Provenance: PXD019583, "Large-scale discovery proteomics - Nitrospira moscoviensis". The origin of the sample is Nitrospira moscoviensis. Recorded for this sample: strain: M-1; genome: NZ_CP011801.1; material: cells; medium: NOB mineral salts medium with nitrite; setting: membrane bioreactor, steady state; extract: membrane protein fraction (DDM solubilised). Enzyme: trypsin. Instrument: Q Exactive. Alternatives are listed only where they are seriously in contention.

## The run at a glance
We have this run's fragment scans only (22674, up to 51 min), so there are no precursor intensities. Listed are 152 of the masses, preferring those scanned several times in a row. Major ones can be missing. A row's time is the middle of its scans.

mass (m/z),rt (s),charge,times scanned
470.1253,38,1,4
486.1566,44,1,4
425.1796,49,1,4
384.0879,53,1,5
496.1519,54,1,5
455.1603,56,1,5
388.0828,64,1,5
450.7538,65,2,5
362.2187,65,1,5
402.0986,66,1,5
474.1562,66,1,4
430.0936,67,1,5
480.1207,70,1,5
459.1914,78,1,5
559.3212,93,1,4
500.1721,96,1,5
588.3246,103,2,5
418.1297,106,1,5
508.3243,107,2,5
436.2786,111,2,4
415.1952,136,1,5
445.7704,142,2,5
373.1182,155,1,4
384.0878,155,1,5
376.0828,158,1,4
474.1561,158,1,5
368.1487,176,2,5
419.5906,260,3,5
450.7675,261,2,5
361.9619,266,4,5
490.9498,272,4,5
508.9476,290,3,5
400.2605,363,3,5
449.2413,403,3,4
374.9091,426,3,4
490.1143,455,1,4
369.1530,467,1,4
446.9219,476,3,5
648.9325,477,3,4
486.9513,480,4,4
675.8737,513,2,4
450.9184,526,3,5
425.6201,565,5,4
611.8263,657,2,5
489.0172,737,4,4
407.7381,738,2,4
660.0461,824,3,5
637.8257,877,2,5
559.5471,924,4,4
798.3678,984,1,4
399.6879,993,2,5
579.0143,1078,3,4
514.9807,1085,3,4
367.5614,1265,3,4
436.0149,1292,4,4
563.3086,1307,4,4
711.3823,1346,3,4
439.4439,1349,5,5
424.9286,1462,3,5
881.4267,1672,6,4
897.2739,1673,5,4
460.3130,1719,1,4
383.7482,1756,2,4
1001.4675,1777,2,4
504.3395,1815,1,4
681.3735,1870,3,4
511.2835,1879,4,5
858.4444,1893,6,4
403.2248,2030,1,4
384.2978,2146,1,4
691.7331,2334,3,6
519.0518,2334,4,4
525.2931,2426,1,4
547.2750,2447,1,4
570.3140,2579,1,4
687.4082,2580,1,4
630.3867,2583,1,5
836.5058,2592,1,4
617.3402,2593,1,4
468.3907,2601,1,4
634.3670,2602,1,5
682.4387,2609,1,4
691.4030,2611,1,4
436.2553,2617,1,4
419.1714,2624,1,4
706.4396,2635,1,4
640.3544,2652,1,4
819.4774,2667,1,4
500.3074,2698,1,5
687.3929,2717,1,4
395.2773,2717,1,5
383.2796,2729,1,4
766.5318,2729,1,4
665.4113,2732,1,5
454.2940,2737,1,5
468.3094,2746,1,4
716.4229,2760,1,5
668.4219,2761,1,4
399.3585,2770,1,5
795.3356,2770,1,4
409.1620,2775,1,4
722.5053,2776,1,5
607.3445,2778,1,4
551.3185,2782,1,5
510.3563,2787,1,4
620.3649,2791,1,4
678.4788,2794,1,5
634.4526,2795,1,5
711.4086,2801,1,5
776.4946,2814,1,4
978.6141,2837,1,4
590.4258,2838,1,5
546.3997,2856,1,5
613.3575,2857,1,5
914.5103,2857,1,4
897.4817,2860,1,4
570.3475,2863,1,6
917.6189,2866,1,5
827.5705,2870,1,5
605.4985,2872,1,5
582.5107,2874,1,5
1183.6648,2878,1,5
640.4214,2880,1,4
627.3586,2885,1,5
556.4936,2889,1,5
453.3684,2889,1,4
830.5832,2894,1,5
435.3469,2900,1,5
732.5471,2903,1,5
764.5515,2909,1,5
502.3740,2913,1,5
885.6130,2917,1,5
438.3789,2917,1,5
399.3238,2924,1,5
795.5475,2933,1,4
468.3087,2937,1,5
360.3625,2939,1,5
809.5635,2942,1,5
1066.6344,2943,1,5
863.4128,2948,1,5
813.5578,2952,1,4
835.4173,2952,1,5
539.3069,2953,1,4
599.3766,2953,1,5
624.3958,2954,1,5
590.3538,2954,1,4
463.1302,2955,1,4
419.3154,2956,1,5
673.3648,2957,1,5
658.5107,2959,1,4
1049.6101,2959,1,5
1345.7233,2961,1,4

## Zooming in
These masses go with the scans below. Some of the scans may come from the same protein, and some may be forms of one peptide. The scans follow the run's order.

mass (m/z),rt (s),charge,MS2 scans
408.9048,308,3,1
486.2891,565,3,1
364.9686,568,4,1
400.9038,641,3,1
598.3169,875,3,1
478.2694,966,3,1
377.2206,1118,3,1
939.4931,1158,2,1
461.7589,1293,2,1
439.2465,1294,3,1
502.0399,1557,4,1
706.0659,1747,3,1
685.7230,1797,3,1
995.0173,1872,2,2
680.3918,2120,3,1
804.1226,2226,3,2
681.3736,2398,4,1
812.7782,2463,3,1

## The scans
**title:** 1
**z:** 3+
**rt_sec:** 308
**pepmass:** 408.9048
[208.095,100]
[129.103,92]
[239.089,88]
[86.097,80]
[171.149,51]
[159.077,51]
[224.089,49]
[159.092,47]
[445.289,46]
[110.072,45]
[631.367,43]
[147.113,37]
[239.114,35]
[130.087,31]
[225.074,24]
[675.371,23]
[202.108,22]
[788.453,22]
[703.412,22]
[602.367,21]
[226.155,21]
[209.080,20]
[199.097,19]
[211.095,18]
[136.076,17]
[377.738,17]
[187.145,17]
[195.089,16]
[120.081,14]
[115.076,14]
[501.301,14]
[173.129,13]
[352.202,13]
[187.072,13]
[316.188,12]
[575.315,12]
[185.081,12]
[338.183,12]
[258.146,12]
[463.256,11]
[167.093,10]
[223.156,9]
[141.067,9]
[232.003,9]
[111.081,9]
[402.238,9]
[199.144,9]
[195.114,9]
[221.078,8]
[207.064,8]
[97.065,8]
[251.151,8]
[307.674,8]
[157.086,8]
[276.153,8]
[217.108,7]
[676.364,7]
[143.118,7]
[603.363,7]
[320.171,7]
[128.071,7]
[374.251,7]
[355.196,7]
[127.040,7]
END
Ranking:
1. VVTHLSSPKEK (very high)
From: Magnesium transporter MgtE (mgtE, A0A0K2GGS2)
Ion assignments: 147.113 y1, 276.153 y2, 501.301 y4, 251.151 y4++, 675.371 y6, 338.183 y6++, 788.453 y7, 463.256 y8++, 199.144 b2, 129.103 y1-H2O, 130.087 y1-NH3, 258.146 y2-H2O, 171.149 a2, 355.196 internal PKE, 86.097 L/I immonium, 110.072 H immonium

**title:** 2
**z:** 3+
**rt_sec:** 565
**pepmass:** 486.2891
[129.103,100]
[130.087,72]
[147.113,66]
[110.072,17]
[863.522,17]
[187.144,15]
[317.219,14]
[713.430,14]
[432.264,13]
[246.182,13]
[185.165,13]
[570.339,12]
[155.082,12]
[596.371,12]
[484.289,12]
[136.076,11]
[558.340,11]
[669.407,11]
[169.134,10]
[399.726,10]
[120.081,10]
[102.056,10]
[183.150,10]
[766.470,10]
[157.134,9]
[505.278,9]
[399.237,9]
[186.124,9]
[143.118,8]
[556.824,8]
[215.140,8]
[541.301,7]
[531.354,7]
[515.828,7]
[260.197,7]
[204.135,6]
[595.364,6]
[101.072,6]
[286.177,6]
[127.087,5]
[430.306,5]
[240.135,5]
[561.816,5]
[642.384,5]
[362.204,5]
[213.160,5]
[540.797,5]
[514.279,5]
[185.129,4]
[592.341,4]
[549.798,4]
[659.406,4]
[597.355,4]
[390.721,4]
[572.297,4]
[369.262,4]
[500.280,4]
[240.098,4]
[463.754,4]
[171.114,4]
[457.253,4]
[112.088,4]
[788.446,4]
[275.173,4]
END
Ranking:
1. VLRDGKEQTIAVK (very high)
From: Putative periplasmic serine endoprotease DegP-like (htrA, A0A0K2GGK4)
Ion assignments: 147.113 y1, 246.182 y2, 317.219 y3, 430.306 y4, 531.354 y5, 659.406 y6, 788.446 y7, 213.160 b2, 369.262 b3, 484.289 b4, 541.301 b5, 669.407 b6, 399.726 b7++, 463.754 b8++, 514.279 b9++, 129.103 y1-H2O, 130.087 y1-NH3, 642.384 y6-NH3, 390.721 b7-H2O++, 505.278 b9-H2O++, 561.816 b10-H2O++, 185.165 a2, 286.177 internal TIA, 457.253 internal RDGK, 101.072 Q immonium, 102.056 E immonium, 112.088 R-NH3 immonium

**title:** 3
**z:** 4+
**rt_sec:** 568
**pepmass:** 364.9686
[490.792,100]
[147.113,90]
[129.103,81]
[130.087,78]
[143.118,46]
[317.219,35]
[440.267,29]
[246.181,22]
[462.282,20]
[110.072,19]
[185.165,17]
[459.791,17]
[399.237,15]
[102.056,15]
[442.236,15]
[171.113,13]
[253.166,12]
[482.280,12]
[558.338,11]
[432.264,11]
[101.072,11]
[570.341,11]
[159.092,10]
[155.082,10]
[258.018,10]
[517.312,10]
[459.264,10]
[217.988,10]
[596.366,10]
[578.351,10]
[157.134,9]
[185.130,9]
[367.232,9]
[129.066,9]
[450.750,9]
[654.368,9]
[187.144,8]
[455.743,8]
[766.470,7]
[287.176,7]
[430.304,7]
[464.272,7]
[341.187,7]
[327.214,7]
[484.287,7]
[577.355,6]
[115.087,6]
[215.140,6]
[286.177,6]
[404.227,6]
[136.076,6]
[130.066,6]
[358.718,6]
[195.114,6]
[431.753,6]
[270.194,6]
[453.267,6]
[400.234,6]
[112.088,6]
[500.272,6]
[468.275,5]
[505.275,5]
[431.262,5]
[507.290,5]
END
The same neutral mass as scan 2, in a different charge state and at about the same time. The peaks in common include scan 2's b4, y1, y2, y3 and y4.
Ranking:
1. VLRDGKEQTIAVK (very high)
From: Putative periplasmic serine endoprotease DegP-like (htrA, A0A0K2GGK4)
Ion assignments: 147.113 y1, 246.181 y2, 317.219 y3, 430.304 y4, 453.267 y12+++, 484.287 b4, 129.103 y1-H2O, 130.087 y1-NH3, 505.275 b9-H2O++, 185.165 a2, 286.177 internal TIA, 101.072 Q immonium, 102.056 E immonium, 112.088 R-NH3 immonium

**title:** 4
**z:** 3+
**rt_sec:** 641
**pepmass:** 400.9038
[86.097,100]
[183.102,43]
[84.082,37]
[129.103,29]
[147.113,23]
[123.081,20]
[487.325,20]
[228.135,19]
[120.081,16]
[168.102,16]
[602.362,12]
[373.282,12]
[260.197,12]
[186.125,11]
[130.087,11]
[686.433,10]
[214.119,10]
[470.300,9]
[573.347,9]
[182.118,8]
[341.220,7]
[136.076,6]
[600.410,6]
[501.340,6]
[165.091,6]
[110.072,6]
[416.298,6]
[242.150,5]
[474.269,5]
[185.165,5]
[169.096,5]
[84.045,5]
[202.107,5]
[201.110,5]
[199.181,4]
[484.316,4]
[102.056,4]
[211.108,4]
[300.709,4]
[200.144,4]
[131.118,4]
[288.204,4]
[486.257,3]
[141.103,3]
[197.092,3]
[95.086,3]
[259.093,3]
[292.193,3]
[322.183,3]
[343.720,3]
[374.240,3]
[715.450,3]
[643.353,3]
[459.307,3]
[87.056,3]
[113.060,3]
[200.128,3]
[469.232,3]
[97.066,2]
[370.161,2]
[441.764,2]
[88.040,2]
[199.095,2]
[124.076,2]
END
Ranking:
1. KEEVLGELRK (high)
From: Negative regulator of genetic competence ClpC/MecB (clpC, A0A0K2GD33)
Ion assignments: 147.113 y1, 416.298 y3, 602.362 y5, 715.450 y6, 486.257 b4, 129.103 y1-H2O, 130.087 y1-NH3, 370.161 b3-NH3, 469.232 b4-NH3, 84.045 E-H2O immonium, 84.082 K-NH3 immonium, 86.097 L/I immonium, 102.056 E immonium

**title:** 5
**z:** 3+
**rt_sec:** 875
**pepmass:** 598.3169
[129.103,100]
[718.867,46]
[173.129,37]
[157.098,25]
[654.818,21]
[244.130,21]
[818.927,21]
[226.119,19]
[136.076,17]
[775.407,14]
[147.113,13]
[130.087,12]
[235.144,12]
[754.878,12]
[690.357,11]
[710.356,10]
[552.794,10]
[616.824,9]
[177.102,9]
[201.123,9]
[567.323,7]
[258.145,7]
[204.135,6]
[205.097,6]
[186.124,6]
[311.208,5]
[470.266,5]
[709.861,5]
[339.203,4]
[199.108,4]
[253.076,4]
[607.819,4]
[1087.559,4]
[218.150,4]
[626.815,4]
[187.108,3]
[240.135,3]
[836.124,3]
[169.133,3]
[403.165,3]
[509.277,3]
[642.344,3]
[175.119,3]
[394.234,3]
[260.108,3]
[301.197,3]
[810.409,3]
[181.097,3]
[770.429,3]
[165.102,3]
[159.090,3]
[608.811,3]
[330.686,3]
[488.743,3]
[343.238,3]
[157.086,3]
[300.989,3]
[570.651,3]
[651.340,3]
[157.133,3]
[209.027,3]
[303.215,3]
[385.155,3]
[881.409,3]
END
Ranking:
1. GVSLGFQSTEGEAARRK (very high)
From: Negative regulator of genetic competence ClpC/MecB (clpC, A0A0K2GD33)
Ion assignments: 147.113 y1, 303.215 y2, 301.197 y5++, 394.234 y7++, 509.277 y9++, 552.794 y10++, 616.824 y11++, 690.357 y12++, 718.867 y13++, 775.407 y14++, 818.927 y15++, 157.098 b2, 244.130 b3, 130.087 y1-NH3, 770.429 y7-NH3, 1087.559 y10-NH3, 607.819 y11-H2O++, 709.861 y13-H2O++, 710.356 y13-NH3++, 810.409 y15-NH3++, 226.119 b3-H2O, 339.203 b4-H2O, 129.103 a2, 173.129 internal SL-CO, 177.102 internal GF-CO, 187.108 internal VS, 201.123 internal SL, 205.097 internal GF, 240.135 internal SLG-H2O, 258.145 internal SLG

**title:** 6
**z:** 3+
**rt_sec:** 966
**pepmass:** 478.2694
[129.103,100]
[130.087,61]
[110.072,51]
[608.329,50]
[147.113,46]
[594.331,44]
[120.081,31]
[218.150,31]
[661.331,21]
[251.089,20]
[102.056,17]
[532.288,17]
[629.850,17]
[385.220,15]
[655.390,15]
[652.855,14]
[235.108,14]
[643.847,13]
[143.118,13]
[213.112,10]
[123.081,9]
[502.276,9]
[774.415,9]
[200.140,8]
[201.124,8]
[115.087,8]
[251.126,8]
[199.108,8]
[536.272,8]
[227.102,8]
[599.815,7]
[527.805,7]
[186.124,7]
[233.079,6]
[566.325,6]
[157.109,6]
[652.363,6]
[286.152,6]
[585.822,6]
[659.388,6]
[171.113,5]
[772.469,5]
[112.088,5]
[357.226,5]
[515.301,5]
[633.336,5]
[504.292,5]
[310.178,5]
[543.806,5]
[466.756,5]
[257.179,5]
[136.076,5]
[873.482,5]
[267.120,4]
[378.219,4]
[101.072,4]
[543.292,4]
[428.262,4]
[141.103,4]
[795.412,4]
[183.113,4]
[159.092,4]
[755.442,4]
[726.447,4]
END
Ranking:
1. REVFELVRGEAK (very high)
From: Magnesium transporter MgtE (mgtE, A0A0K2GGS2)
Ion assignments: 147.113 y1, 218.150 y2, 659.388 y6, 772.469 y7, 286.152 b2, 385.220 b3, 532.288 b4, 661.331 b5, 774.415 b6, 873.482 b7, 515.301 b8++, 543.806 b9++, 608.329 b10++, 643.847 b11++, 129.103 y1-H2O, 130.087 y1-NH3, 200.140 y2-H2O, 201.124 y2-NH3, 543.292 y5-NH3, 755.442 y7-NH3, 629.850 y11-H2O++, 599.815 b10-NH3++, 357.226 a3, 504.292 a4, 633.336 a5, 102.056 E immonium, 112.088 R-NH3 immonium, 120.081 F immonium

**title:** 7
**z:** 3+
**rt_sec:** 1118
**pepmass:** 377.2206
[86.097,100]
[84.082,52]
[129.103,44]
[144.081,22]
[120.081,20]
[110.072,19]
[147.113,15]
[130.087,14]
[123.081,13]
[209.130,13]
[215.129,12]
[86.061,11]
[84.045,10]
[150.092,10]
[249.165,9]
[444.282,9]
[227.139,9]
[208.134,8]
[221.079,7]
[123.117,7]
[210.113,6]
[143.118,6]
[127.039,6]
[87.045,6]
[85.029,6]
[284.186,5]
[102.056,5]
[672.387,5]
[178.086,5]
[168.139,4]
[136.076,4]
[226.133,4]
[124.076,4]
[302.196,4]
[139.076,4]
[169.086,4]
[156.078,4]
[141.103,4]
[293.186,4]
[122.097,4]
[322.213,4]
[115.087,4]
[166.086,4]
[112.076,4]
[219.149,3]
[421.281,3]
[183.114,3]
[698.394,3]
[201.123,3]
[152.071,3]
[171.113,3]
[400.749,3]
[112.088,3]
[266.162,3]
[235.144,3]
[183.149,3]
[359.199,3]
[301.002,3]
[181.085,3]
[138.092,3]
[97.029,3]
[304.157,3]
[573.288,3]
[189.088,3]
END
Ranking:
1. IDTKDLPSLK (very high)
From: Putative periplasmic serine endoprotease DegP-like (htrA, A0A0K2GGK4)
Ion assignments: 147.113 y1, 444.282 y4, 672.387 y6, 400.749 y7++, 573.288 b5, 129.103 y1-H2O, 130.087 y1-NH3, 201.123 a2, 84.082 K-NH3 immonium, 86.097 L/I immonium

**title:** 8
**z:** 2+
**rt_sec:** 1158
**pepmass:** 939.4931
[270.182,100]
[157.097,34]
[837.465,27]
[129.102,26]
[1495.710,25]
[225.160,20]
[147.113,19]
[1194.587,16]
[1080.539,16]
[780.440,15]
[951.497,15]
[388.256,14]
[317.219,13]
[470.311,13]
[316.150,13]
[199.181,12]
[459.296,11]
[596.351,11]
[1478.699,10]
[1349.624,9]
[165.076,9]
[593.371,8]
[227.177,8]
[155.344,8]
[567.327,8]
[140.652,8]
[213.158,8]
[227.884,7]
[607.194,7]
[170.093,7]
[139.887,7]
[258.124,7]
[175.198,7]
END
Ranking:
1. GVLISDVNENGPSHAAGIK (very high)
From: Putative periplasmic serine endoprotease DegP-like (htrA, A0A0K2GGK4)
Ion assignments: 147.113 y1, 317.219 y3, 388.256 y4, 459.296 y5, 596.351 y6, 780.440 y8, 837.465 y9, 951.497 y10, 1080.539 y11, 1194.587 y12, 1495.710 y15, 157.097 b2, 270.182 b3, 1478.699 y15-NH3, 129.102 a2, 199.181 internal LI-CO, 213.158 internal VL, 227.177 internal LI, 316.150 internal ISD

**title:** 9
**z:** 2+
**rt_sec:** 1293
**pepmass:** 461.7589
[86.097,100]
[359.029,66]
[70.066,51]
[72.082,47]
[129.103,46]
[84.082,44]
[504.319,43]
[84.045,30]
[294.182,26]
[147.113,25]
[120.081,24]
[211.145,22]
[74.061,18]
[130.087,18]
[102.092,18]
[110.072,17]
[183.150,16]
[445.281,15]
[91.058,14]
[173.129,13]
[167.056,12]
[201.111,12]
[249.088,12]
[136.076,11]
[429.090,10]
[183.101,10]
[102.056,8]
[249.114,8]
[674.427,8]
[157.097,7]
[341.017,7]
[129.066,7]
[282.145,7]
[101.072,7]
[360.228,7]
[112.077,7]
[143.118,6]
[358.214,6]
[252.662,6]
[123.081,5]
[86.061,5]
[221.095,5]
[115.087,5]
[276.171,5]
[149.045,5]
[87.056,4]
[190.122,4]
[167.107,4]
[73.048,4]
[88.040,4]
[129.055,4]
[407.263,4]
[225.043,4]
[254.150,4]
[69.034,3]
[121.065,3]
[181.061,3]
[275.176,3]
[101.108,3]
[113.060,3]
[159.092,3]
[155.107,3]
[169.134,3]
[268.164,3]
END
Ranking:
1. M(+15.99)TGIPLFK (very high)
From: Negative regulator of genetic competence ClpC/MecB (clpC, A0A0K2GD33)
Ion assignments: 147.113 y1, 294.182 y2, 407.263 y3, 504.319 y4, 252.662 y4++, 674.427 y6, 249.088 b2, 129.103 y1-H2O, 130.087 y1-NH3, 276.171 y2-H2O, 221.095 a2, 268.164 internal GIP, 358.214 internal PLF, 70.066 P immonium, 74.061 T immonium, 84.082 K-NH3 immonium, 86.097 L/I immonium, 101.108 K immonium, 120.081 F immonium

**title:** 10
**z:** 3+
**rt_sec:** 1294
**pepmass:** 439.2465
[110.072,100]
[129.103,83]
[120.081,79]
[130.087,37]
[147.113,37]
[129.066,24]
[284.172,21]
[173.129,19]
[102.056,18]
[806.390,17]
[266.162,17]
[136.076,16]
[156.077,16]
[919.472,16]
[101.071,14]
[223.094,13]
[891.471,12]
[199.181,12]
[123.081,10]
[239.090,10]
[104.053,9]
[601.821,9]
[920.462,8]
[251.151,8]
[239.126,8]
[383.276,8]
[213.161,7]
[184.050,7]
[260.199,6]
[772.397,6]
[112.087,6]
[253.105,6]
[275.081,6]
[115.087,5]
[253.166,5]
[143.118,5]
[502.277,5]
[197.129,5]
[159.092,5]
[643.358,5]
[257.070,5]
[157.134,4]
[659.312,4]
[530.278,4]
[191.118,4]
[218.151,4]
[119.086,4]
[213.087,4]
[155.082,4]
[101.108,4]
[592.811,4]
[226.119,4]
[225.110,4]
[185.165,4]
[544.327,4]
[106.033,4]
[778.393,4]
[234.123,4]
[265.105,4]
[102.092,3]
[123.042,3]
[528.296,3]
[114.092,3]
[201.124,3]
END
Ranking:
1. LLRMEEFLHK (very high)
From: Negative regulator of genetic competence ClpC/MecB (clpC, A0A0K2GD33)
Ion assignments: 147.113 y1, 284.172 y2, 544.327 y4, 601.821 y9++, 383.276 b3, 643.358 b5, 772.397 b6, 919.472 b7, 129.103 y1-H2O, 130.087 y1-NH3, 266.162 y2-H2O, 592.811 y9-H2O++, 199.181 a2, 891.471 a7, 251.151 internal LH, 530.278 internal LRME, 101.108 K immonium, 102.056 E immonium, 104.053 M immonium, 110.072 H immonium, 112.087 R-NH3 immonium, 120.081 F immonium

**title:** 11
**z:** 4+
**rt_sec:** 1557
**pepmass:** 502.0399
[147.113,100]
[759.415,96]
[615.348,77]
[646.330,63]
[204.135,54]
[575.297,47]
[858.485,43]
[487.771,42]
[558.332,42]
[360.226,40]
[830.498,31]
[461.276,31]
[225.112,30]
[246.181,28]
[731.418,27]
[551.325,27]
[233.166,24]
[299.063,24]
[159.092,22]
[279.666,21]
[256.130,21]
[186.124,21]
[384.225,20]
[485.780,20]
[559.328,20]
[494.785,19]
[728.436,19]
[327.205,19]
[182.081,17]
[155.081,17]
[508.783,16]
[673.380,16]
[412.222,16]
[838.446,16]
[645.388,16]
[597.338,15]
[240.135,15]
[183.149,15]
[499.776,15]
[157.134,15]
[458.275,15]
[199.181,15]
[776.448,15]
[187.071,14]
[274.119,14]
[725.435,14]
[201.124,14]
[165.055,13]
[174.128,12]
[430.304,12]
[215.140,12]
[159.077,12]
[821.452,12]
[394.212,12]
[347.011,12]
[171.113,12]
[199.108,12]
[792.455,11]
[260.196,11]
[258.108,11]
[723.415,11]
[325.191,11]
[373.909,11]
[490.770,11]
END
Ranking:
1. ETRKPIGSFIFLGPTGVGK at M+1 (very high)
From: Negative regulator of genetic competence ClpC/MecB (clpC, A0A0K2GD33)
Ion assignments: 147.113 y1, 204.135 y2, 360.226 y4, 461.276 y5, 558.332 y6, 279.666 y6++, 615.348 y7, 728.436 y8, 725.435 b6, 508.783 b9++, 186.124 y2-H2O, 597.338 y7-H2O, 858.485 y9-NH3, 559.328 y11-H2O++, 499.776 b9-H2O++, 256.130 internal GPT, 412.222 internal PTGVG

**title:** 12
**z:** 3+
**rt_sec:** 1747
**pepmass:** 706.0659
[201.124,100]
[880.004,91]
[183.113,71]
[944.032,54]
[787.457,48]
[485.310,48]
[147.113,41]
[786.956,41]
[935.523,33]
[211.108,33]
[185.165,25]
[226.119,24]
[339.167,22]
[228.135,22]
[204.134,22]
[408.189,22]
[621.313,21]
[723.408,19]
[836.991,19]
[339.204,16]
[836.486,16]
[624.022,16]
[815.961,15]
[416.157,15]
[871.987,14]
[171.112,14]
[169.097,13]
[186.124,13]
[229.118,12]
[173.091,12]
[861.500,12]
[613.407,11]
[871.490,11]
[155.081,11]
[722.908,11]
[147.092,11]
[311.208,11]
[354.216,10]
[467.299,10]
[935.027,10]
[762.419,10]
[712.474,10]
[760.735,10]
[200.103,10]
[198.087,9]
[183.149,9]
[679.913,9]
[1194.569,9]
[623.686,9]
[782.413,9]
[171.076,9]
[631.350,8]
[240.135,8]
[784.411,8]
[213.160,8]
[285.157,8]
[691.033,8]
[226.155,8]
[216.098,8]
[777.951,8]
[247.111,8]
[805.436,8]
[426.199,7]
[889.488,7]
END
Ranking:
1. EVQSVSQLRNLVARTMVGK at M+1 (high)
From: Putative periplasmic serine endoprotease DegP-like (htrA, A0A0K2GGK4)
Ion assignments: 147.113 y1, 204.134 y2, 861.500 y8, 786.956 y14++, 836.486 y15++, 880.004 y16++, 944.032 y17++, 229.118 b2, 186.124 y2-H2O, 777.951 y14-H2O++, 871.490 y16-NH3++, 935.027 y17-H2O++, 935.523 y17-NH3++, 211.108 b2-H2O, 339.167 b3-H2O, 426.199 b4-H2O, 201.124 a2, 171.112 internal VA, 185.165 internal LV-CO, 198.087 internal QS-H2O, 213.160 internal LV, 216.098 internal QS, 228.135 internal VQ, 787.457 y14++ M+1, 836.991 y15++ M+1, 871.987 y16-NH3++ M+1

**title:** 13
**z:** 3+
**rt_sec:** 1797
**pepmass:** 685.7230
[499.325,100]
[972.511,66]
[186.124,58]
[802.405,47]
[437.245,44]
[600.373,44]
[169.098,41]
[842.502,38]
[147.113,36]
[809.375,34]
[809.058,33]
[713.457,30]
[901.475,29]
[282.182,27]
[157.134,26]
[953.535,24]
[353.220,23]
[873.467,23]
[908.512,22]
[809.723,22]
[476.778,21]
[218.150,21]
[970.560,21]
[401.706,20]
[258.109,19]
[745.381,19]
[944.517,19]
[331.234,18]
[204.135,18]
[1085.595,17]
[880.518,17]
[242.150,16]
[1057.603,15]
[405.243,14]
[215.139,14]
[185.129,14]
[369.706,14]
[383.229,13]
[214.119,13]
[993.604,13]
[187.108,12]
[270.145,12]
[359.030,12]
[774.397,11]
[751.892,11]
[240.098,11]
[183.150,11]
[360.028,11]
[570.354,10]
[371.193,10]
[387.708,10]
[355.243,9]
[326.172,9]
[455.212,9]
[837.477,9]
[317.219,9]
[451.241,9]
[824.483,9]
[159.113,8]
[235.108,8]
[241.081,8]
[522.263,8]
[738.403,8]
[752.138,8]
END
Ranking:
1. VVRGWM(+15.99)GVAIQEITPALAK (very high)
From: Putative periplasmic serine endoprotease DegP-like (htrA, A0A0K2GGK4)
Ion assignments: 147.113 y1, 218.150 y2, 331.234 y3, 499.325 y5, 600.373 y6, 713.457 y7, 842.502 y8, 970.560 y9, 355.243 b3, 745.381 b6, 802.405 b7, 401.706 b7++, 901.475 b8, 451.241 b8++, 972.511 b9, 1085.595 b10, 824.483 y8-H2O, 953.535 y9-NH3, 476.778 y9-H2O++, 738.403 b7-CH4SO, 837.477 b8-CH4SO, 908.512 b9-CH4SO, 944.517 a9, 1057.603 a10, 157.134 internal AI-CO, 169.098 internal PA, 185.129 internal AI, 215.139 internal IT, 240.098 internal QE-H2O, 242.150 internal IQ, 258.109 internal QE, 270.145 internal TPA, 282.182 internal PAL, 353.220 internal PALA, 371.193 internal IQE, 383.229 internal ITPA

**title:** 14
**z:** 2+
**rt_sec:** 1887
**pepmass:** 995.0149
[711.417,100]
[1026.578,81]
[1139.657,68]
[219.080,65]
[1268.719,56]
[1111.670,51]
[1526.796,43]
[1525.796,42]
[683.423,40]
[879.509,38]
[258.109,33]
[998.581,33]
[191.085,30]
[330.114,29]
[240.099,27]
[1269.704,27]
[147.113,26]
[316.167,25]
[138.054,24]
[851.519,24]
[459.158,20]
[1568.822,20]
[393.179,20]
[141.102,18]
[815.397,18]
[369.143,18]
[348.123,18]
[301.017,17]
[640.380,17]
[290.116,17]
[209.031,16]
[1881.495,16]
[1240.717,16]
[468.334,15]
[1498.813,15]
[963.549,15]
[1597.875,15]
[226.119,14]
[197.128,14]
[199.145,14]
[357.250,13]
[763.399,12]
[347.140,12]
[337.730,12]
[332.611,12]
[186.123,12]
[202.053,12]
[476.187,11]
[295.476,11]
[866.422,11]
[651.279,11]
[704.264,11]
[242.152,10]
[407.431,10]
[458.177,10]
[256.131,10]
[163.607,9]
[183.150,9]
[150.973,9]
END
Ranking:
1. VVLRDGAPAFIEQEAM(+15.99)AGV (very high)
From: Negative regulator of genetic competence ClpC/MecB (clpC, A0A0K2GD33)
Ion assignments: 393.179 y4, 199.145 b2, 468.334 b4, 640.380 b6, 711.417 b7, 879.509 b9, 1026.578 b10, 1139.657 b11, 1268.719 b12, 1525.796 b14, 763.399 b14++, 683.423 a7, 998.581 a10, 1111.670 a11, 1240.717 a12, 226.119 internal GAP, 290.116 internal AM(+15.99)A, 316.167 internal PAF, 330.114 internal EAM(+15.99)-H2O, 347.140 internal AM(+15.99)AG, 348.123 internal EAM(+15.99), 1526.796 b14 M+1

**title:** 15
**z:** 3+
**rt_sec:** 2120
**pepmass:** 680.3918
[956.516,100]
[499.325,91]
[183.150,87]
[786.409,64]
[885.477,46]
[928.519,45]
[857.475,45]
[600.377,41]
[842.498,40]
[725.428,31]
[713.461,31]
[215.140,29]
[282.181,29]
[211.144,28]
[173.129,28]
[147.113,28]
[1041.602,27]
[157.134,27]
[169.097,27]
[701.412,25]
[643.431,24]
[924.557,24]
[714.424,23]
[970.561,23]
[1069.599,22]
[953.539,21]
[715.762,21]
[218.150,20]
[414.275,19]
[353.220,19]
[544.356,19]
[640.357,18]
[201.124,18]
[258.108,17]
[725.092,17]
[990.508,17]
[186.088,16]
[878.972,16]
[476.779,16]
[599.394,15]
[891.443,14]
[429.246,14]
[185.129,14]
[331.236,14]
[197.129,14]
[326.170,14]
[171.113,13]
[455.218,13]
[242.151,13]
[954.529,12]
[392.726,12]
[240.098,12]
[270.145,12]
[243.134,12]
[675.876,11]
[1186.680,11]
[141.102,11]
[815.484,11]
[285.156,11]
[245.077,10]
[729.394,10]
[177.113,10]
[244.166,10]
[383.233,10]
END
Compared with scan 13, this peptide measures about 15.99 Da lighter. Recurring here: scan 13's y1, y2, y3, y5, y6, y7, y8 and y9. Moved by the same mass: that scan's b6 to 729.394, b7 to 786.409, b8 to 885.477, b9 to 956.516, b10 to 1069.599.
Ranking:
1. VVRGWMGVAIQEITPALAK (very high)
From: Putative periplasmic serine endoprotease DegP-like (htrA, A0A0K2GGK4)
Ion assignments: 147.113 y1, 218.150 y2, 331.236 y3, 499.325 y5, 600.377 y6, 713.461 y7, 842.498 y8, 970.561 y9, 729.394 b6, 786.409 b7, 885.477 b8, 956.516 b9, 1069.599 b10, 201.124 y2-NH3, 953.539 y9-NH3, 476.779 y9-H2O++, 928.519 a9, 1041.602 a10, 270.145 internal TPA, 282.181 internal PAL, 353.220 internal PALA

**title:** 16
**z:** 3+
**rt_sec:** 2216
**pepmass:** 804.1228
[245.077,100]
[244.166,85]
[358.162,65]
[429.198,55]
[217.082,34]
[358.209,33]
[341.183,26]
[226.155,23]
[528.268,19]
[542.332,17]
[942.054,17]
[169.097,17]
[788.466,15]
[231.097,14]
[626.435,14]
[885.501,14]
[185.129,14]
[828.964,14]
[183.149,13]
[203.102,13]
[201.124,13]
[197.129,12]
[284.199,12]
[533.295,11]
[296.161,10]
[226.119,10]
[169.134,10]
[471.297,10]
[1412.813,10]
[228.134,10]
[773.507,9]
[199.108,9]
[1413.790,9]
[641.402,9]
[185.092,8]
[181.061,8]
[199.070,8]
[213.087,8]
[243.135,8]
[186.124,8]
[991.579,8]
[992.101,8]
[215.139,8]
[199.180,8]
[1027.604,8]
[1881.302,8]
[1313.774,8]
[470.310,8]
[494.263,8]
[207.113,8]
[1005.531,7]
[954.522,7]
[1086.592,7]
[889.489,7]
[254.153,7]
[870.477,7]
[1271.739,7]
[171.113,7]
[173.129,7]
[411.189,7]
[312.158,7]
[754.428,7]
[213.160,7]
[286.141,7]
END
Ranking:
1. DELAVLLVNRQGNSLFVAINPK (very high)
From: Putative periplasmic serine endoprotease DegP-like (htrA, A0A0K2GGK4)
Ion assignments: 244.166 y2, 358.209 y3, 471.297 y4, 542.332 y5, 641.402 y6, 788.466 y7, 828.964 y15++, 885.501 y16++, 942.054 y17++, 991.579 y18++, 245.077 b2, 358.162 b3, 429.198 b4, 528.268 b5, 754.428 b7, 226.155 y2-H2O, 341.183 y3-NH3, 411.189 b4-H2O, 217.082 a2, 171.113 internal AV, 173.129 internal SL-CO, 185.129 internal LA, 201.124 internal SL, 213.160 internal VL, 215.139 internal EL-CO, 228.134 internal IN, 243.135 internal EL, 284.199 internal LAV

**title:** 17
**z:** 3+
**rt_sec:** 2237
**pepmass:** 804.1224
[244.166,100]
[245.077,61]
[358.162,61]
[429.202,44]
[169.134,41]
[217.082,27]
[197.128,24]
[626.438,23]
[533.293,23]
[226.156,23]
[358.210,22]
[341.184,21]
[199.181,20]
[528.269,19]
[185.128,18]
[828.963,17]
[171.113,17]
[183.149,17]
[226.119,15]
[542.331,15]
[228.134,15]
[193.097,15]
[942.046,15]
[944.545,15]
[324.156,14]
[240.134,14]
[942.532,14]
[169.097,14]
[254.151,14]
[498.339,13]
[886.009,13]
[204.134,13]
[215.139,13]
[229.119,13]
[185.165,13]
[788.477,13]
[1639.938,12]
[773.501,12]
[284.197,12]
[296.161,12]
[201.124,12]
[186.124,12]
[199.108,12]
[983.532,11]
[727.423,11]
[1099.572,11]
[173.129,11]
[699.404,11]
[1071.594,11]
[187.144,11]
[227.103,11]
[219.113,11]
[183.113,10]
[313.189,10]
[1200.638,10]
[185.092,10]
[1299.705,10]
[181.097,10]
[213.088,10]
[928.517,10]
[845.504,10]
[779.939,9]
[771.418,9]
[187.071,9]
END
Same precursor as scan 16 and at about the same time. Shared peaks include that scan's b4, b5, y2, y3, y5, y7, y15++ and y17++.
Ranking:
1. DELAVLLVNRQGNSLFVAINPK (high)
From: Putative periplasmic serine endoprotease DegP-like (htrA, A0A0K2GGK4)
Ion assignments: 244.166 y2, 358.210 y3, 542.331 y5, 788.477 y7, 828.963 y15++, 942.046 y17++, 245.077 b2, 358.162 b3, 429.202 b4, 528.269 b5, 226.156 y2-H2O, 341.184 y3-NH3, 217.082 a2, 284.197 internal LAV

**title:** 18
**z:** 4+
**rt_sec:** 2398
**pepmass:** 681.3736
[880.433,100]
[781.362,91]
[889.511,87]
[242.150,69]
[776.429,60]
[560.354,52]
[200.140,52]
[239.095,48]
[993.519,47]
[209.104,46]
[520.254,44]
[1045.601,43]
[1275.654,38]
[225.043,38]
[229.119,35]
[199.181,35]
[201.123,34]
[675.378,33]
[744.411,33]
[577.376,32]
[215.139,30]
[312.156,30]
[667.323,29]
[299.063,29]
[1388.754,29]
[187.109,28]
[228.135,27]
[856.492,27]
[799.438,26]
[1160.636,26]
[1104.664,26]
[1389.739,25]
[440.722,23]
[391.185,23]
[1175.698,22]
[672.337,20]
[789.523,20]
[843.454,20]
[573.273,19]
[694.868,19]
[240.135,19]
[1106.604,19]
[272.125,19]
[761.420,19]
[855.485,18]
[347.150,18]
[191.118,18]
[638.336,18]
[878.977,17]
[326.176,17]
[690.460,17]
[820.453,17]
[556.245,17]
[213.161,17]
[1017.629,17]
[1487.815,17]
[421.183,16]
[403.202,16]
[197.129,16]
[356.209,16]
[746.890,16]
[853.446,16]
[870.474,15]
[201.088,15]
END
Ranking:
1. AHPDVFNVLLQVLDDGVLTDSLGRK at M+1 (very high)
From: Negative regulator of genetic competence ClpC/MecB (clpC, A0A0K2GD33)
Ion assignments: 560.354 y5, 675.378 y6, 776.429 y7, 889.511 y8, 1045.601 y10, 1160.636 y11, 1275.654 y12, 638.336 y12++, 1388.754 y13, 694.868 y13++, 1487.815 y14, 744.411 y14++, 209.104 b2, 421.183 b4, 520.254 b5, 667.323 b6, 781.362 b7, 391.185 b7++, 880.433 b8, 440.722 b8++, 993.519 b9, 1106.604 b10, 799.438 y15-H2O++, 197.129 internal LT-H2O, 200.140 internal QV-CO, 201.123 internal SL, 213.161 internal VL, 215.139 internal LT, 228.135 internal QV, 229.119 internal LD, 242.150 internal LQ, 272.125 internal DGV, 312.156 internal PDV, 573.273 internal PDVFN, 672.337 internal PDVFNV

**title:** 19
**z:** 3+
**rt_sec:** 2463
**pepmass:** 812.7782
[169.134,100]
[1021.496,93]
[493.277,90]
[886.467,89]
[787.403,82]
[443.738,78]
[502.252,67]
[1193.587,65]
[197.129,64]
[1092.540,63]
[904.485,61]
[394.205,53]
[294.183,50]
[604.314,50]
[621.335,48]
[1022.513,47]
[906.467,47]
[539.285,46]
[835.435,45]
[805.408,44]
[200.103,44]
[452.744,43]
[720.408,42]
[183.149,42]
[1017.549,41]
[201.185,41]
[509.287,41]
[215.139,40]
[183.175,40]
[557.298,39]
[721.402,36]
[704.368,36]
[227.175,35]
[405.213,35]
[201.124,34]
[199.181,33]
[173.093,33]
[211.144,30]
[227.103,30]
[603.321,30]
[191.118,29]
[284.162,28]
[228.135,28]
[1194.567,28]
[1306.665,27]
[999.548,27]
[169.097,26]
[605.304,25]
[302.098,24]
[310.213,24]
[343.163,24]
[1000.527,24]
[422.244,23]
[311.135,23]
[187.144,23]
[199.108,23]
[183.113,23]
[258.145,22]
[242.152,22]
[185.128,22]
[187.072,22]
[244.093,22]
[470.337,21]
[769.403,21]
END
Ranking:
1. PVSSSVFTVLLLTADADVQAQFK (very high)
From: DNA binding HTH domain-containing protein (NITMOv2_0331, A0A0K2G7C4)
Ion assignments: 294.183 y2, 422.244 y3, 493.277 y4, 621.335 y5, 720.408 y6, 835.435 y7, 906.467 y8, 1021.496 y9, 1092.540 y10, 1193.587 y11, 1306.665 y12, 197.129 b2, 284.162 b3, 557.298 b6, 704.368 b7, 805.408 b8, 904.485 b9, 1017.549 b10, 405.213 y3-NH3, 604.314 y5-NH3, 502.252 y9-H2O++, 539.285 b6-H2O, 787.403 b8-H2O, 886.467 b9-H2O, 999.548 b10-H2O, 169.134 a2, 173.093 internal TA, 183.113 internal TV-H2O, 187.072 internal AD, 187.144 internal LT-CO, 199.181 internal LL-CO, 200.103 internal QA, 201.124 internal TV, 215.139 internal LT, 227.175 internal LL, 228.135 internal VQ, 302.098 internal DAD, 343.163 internal DVQ

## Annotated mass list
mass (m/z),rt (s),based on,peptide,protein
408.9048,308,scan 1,VVTHLSSPKEK,mgtE
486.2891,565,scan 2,VLRDGKEQTIAVK,htrA
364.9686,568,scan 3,VLRDGKEQTIAVK,htrA
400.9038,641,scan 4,KEEVLGELRK,clpC
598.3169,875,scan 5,GVSLGFQSTEGEAARRK,clpC
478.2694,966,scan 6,REVFELVRGEAK,mgtE
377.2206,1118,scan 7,IDTKDLPSLK,htrA
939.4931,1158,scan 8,GVLISDVNENGPSHAAGIK,htrA
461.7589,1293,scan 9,M(+15.99)TGIPLFK,clpC
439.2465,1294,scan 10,LLRMEEFLHK,clpC
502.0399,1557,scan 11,ETRKPIGSFIFLGPTGVGK at M+1,clpC
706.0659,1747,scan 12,EVQSVSQLRNLVARTMVGK at M+1,htrA
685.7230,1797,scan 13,VVRGWM(+15.99)GVAIQEITPALAK,htrA
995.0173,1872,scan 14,VVLRDGAPAFIEQEAM(+15.99)AGV,clpC
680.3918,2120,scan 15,VVRGWMGVAIQEITPALAK,htrA
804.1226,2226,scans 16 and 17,DELAVLLVNRQGNSLFVAINPK,htrA
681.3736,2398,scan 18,AHPDVFNVLLQVLDDGVLTDSLGRK at M+1,clpC
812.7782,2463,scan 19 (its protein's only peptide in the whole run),PVSSSVFTVLLLTADADVQAQFK,DNA binding HTH domain-containing protein (A0A0K2G7C4) (rests on one peptide)

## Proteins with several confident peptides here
- Scans 1 and 6: 2 peptides of Magnesium transporter MgtE (mgtE, A0A0K2GGS2). These scans cover residues 74-96 of its 486 residues.
- Scans 2, 3, 7, 8, 12, 13, 15, 16 and 17: 6 peptides of Putative periplasmic serine endoprotease DegP-like (htrA, A0A0K2GGK4). These scans cover residues 168-177, 286-304, 314-332, 344-362, 368-380 and 483-504 of its 504 residues.
- Scans 4, 5, 9, 10, 11, 14 and 18: 7 peptides of Negative regulator of genetic competence ClpC/MecB (clpC, A0A0K2GD33). These scans cover residues 480-487, 496-505, 530-548, 619-643, 665-691 and 790-808 of its 808 residues.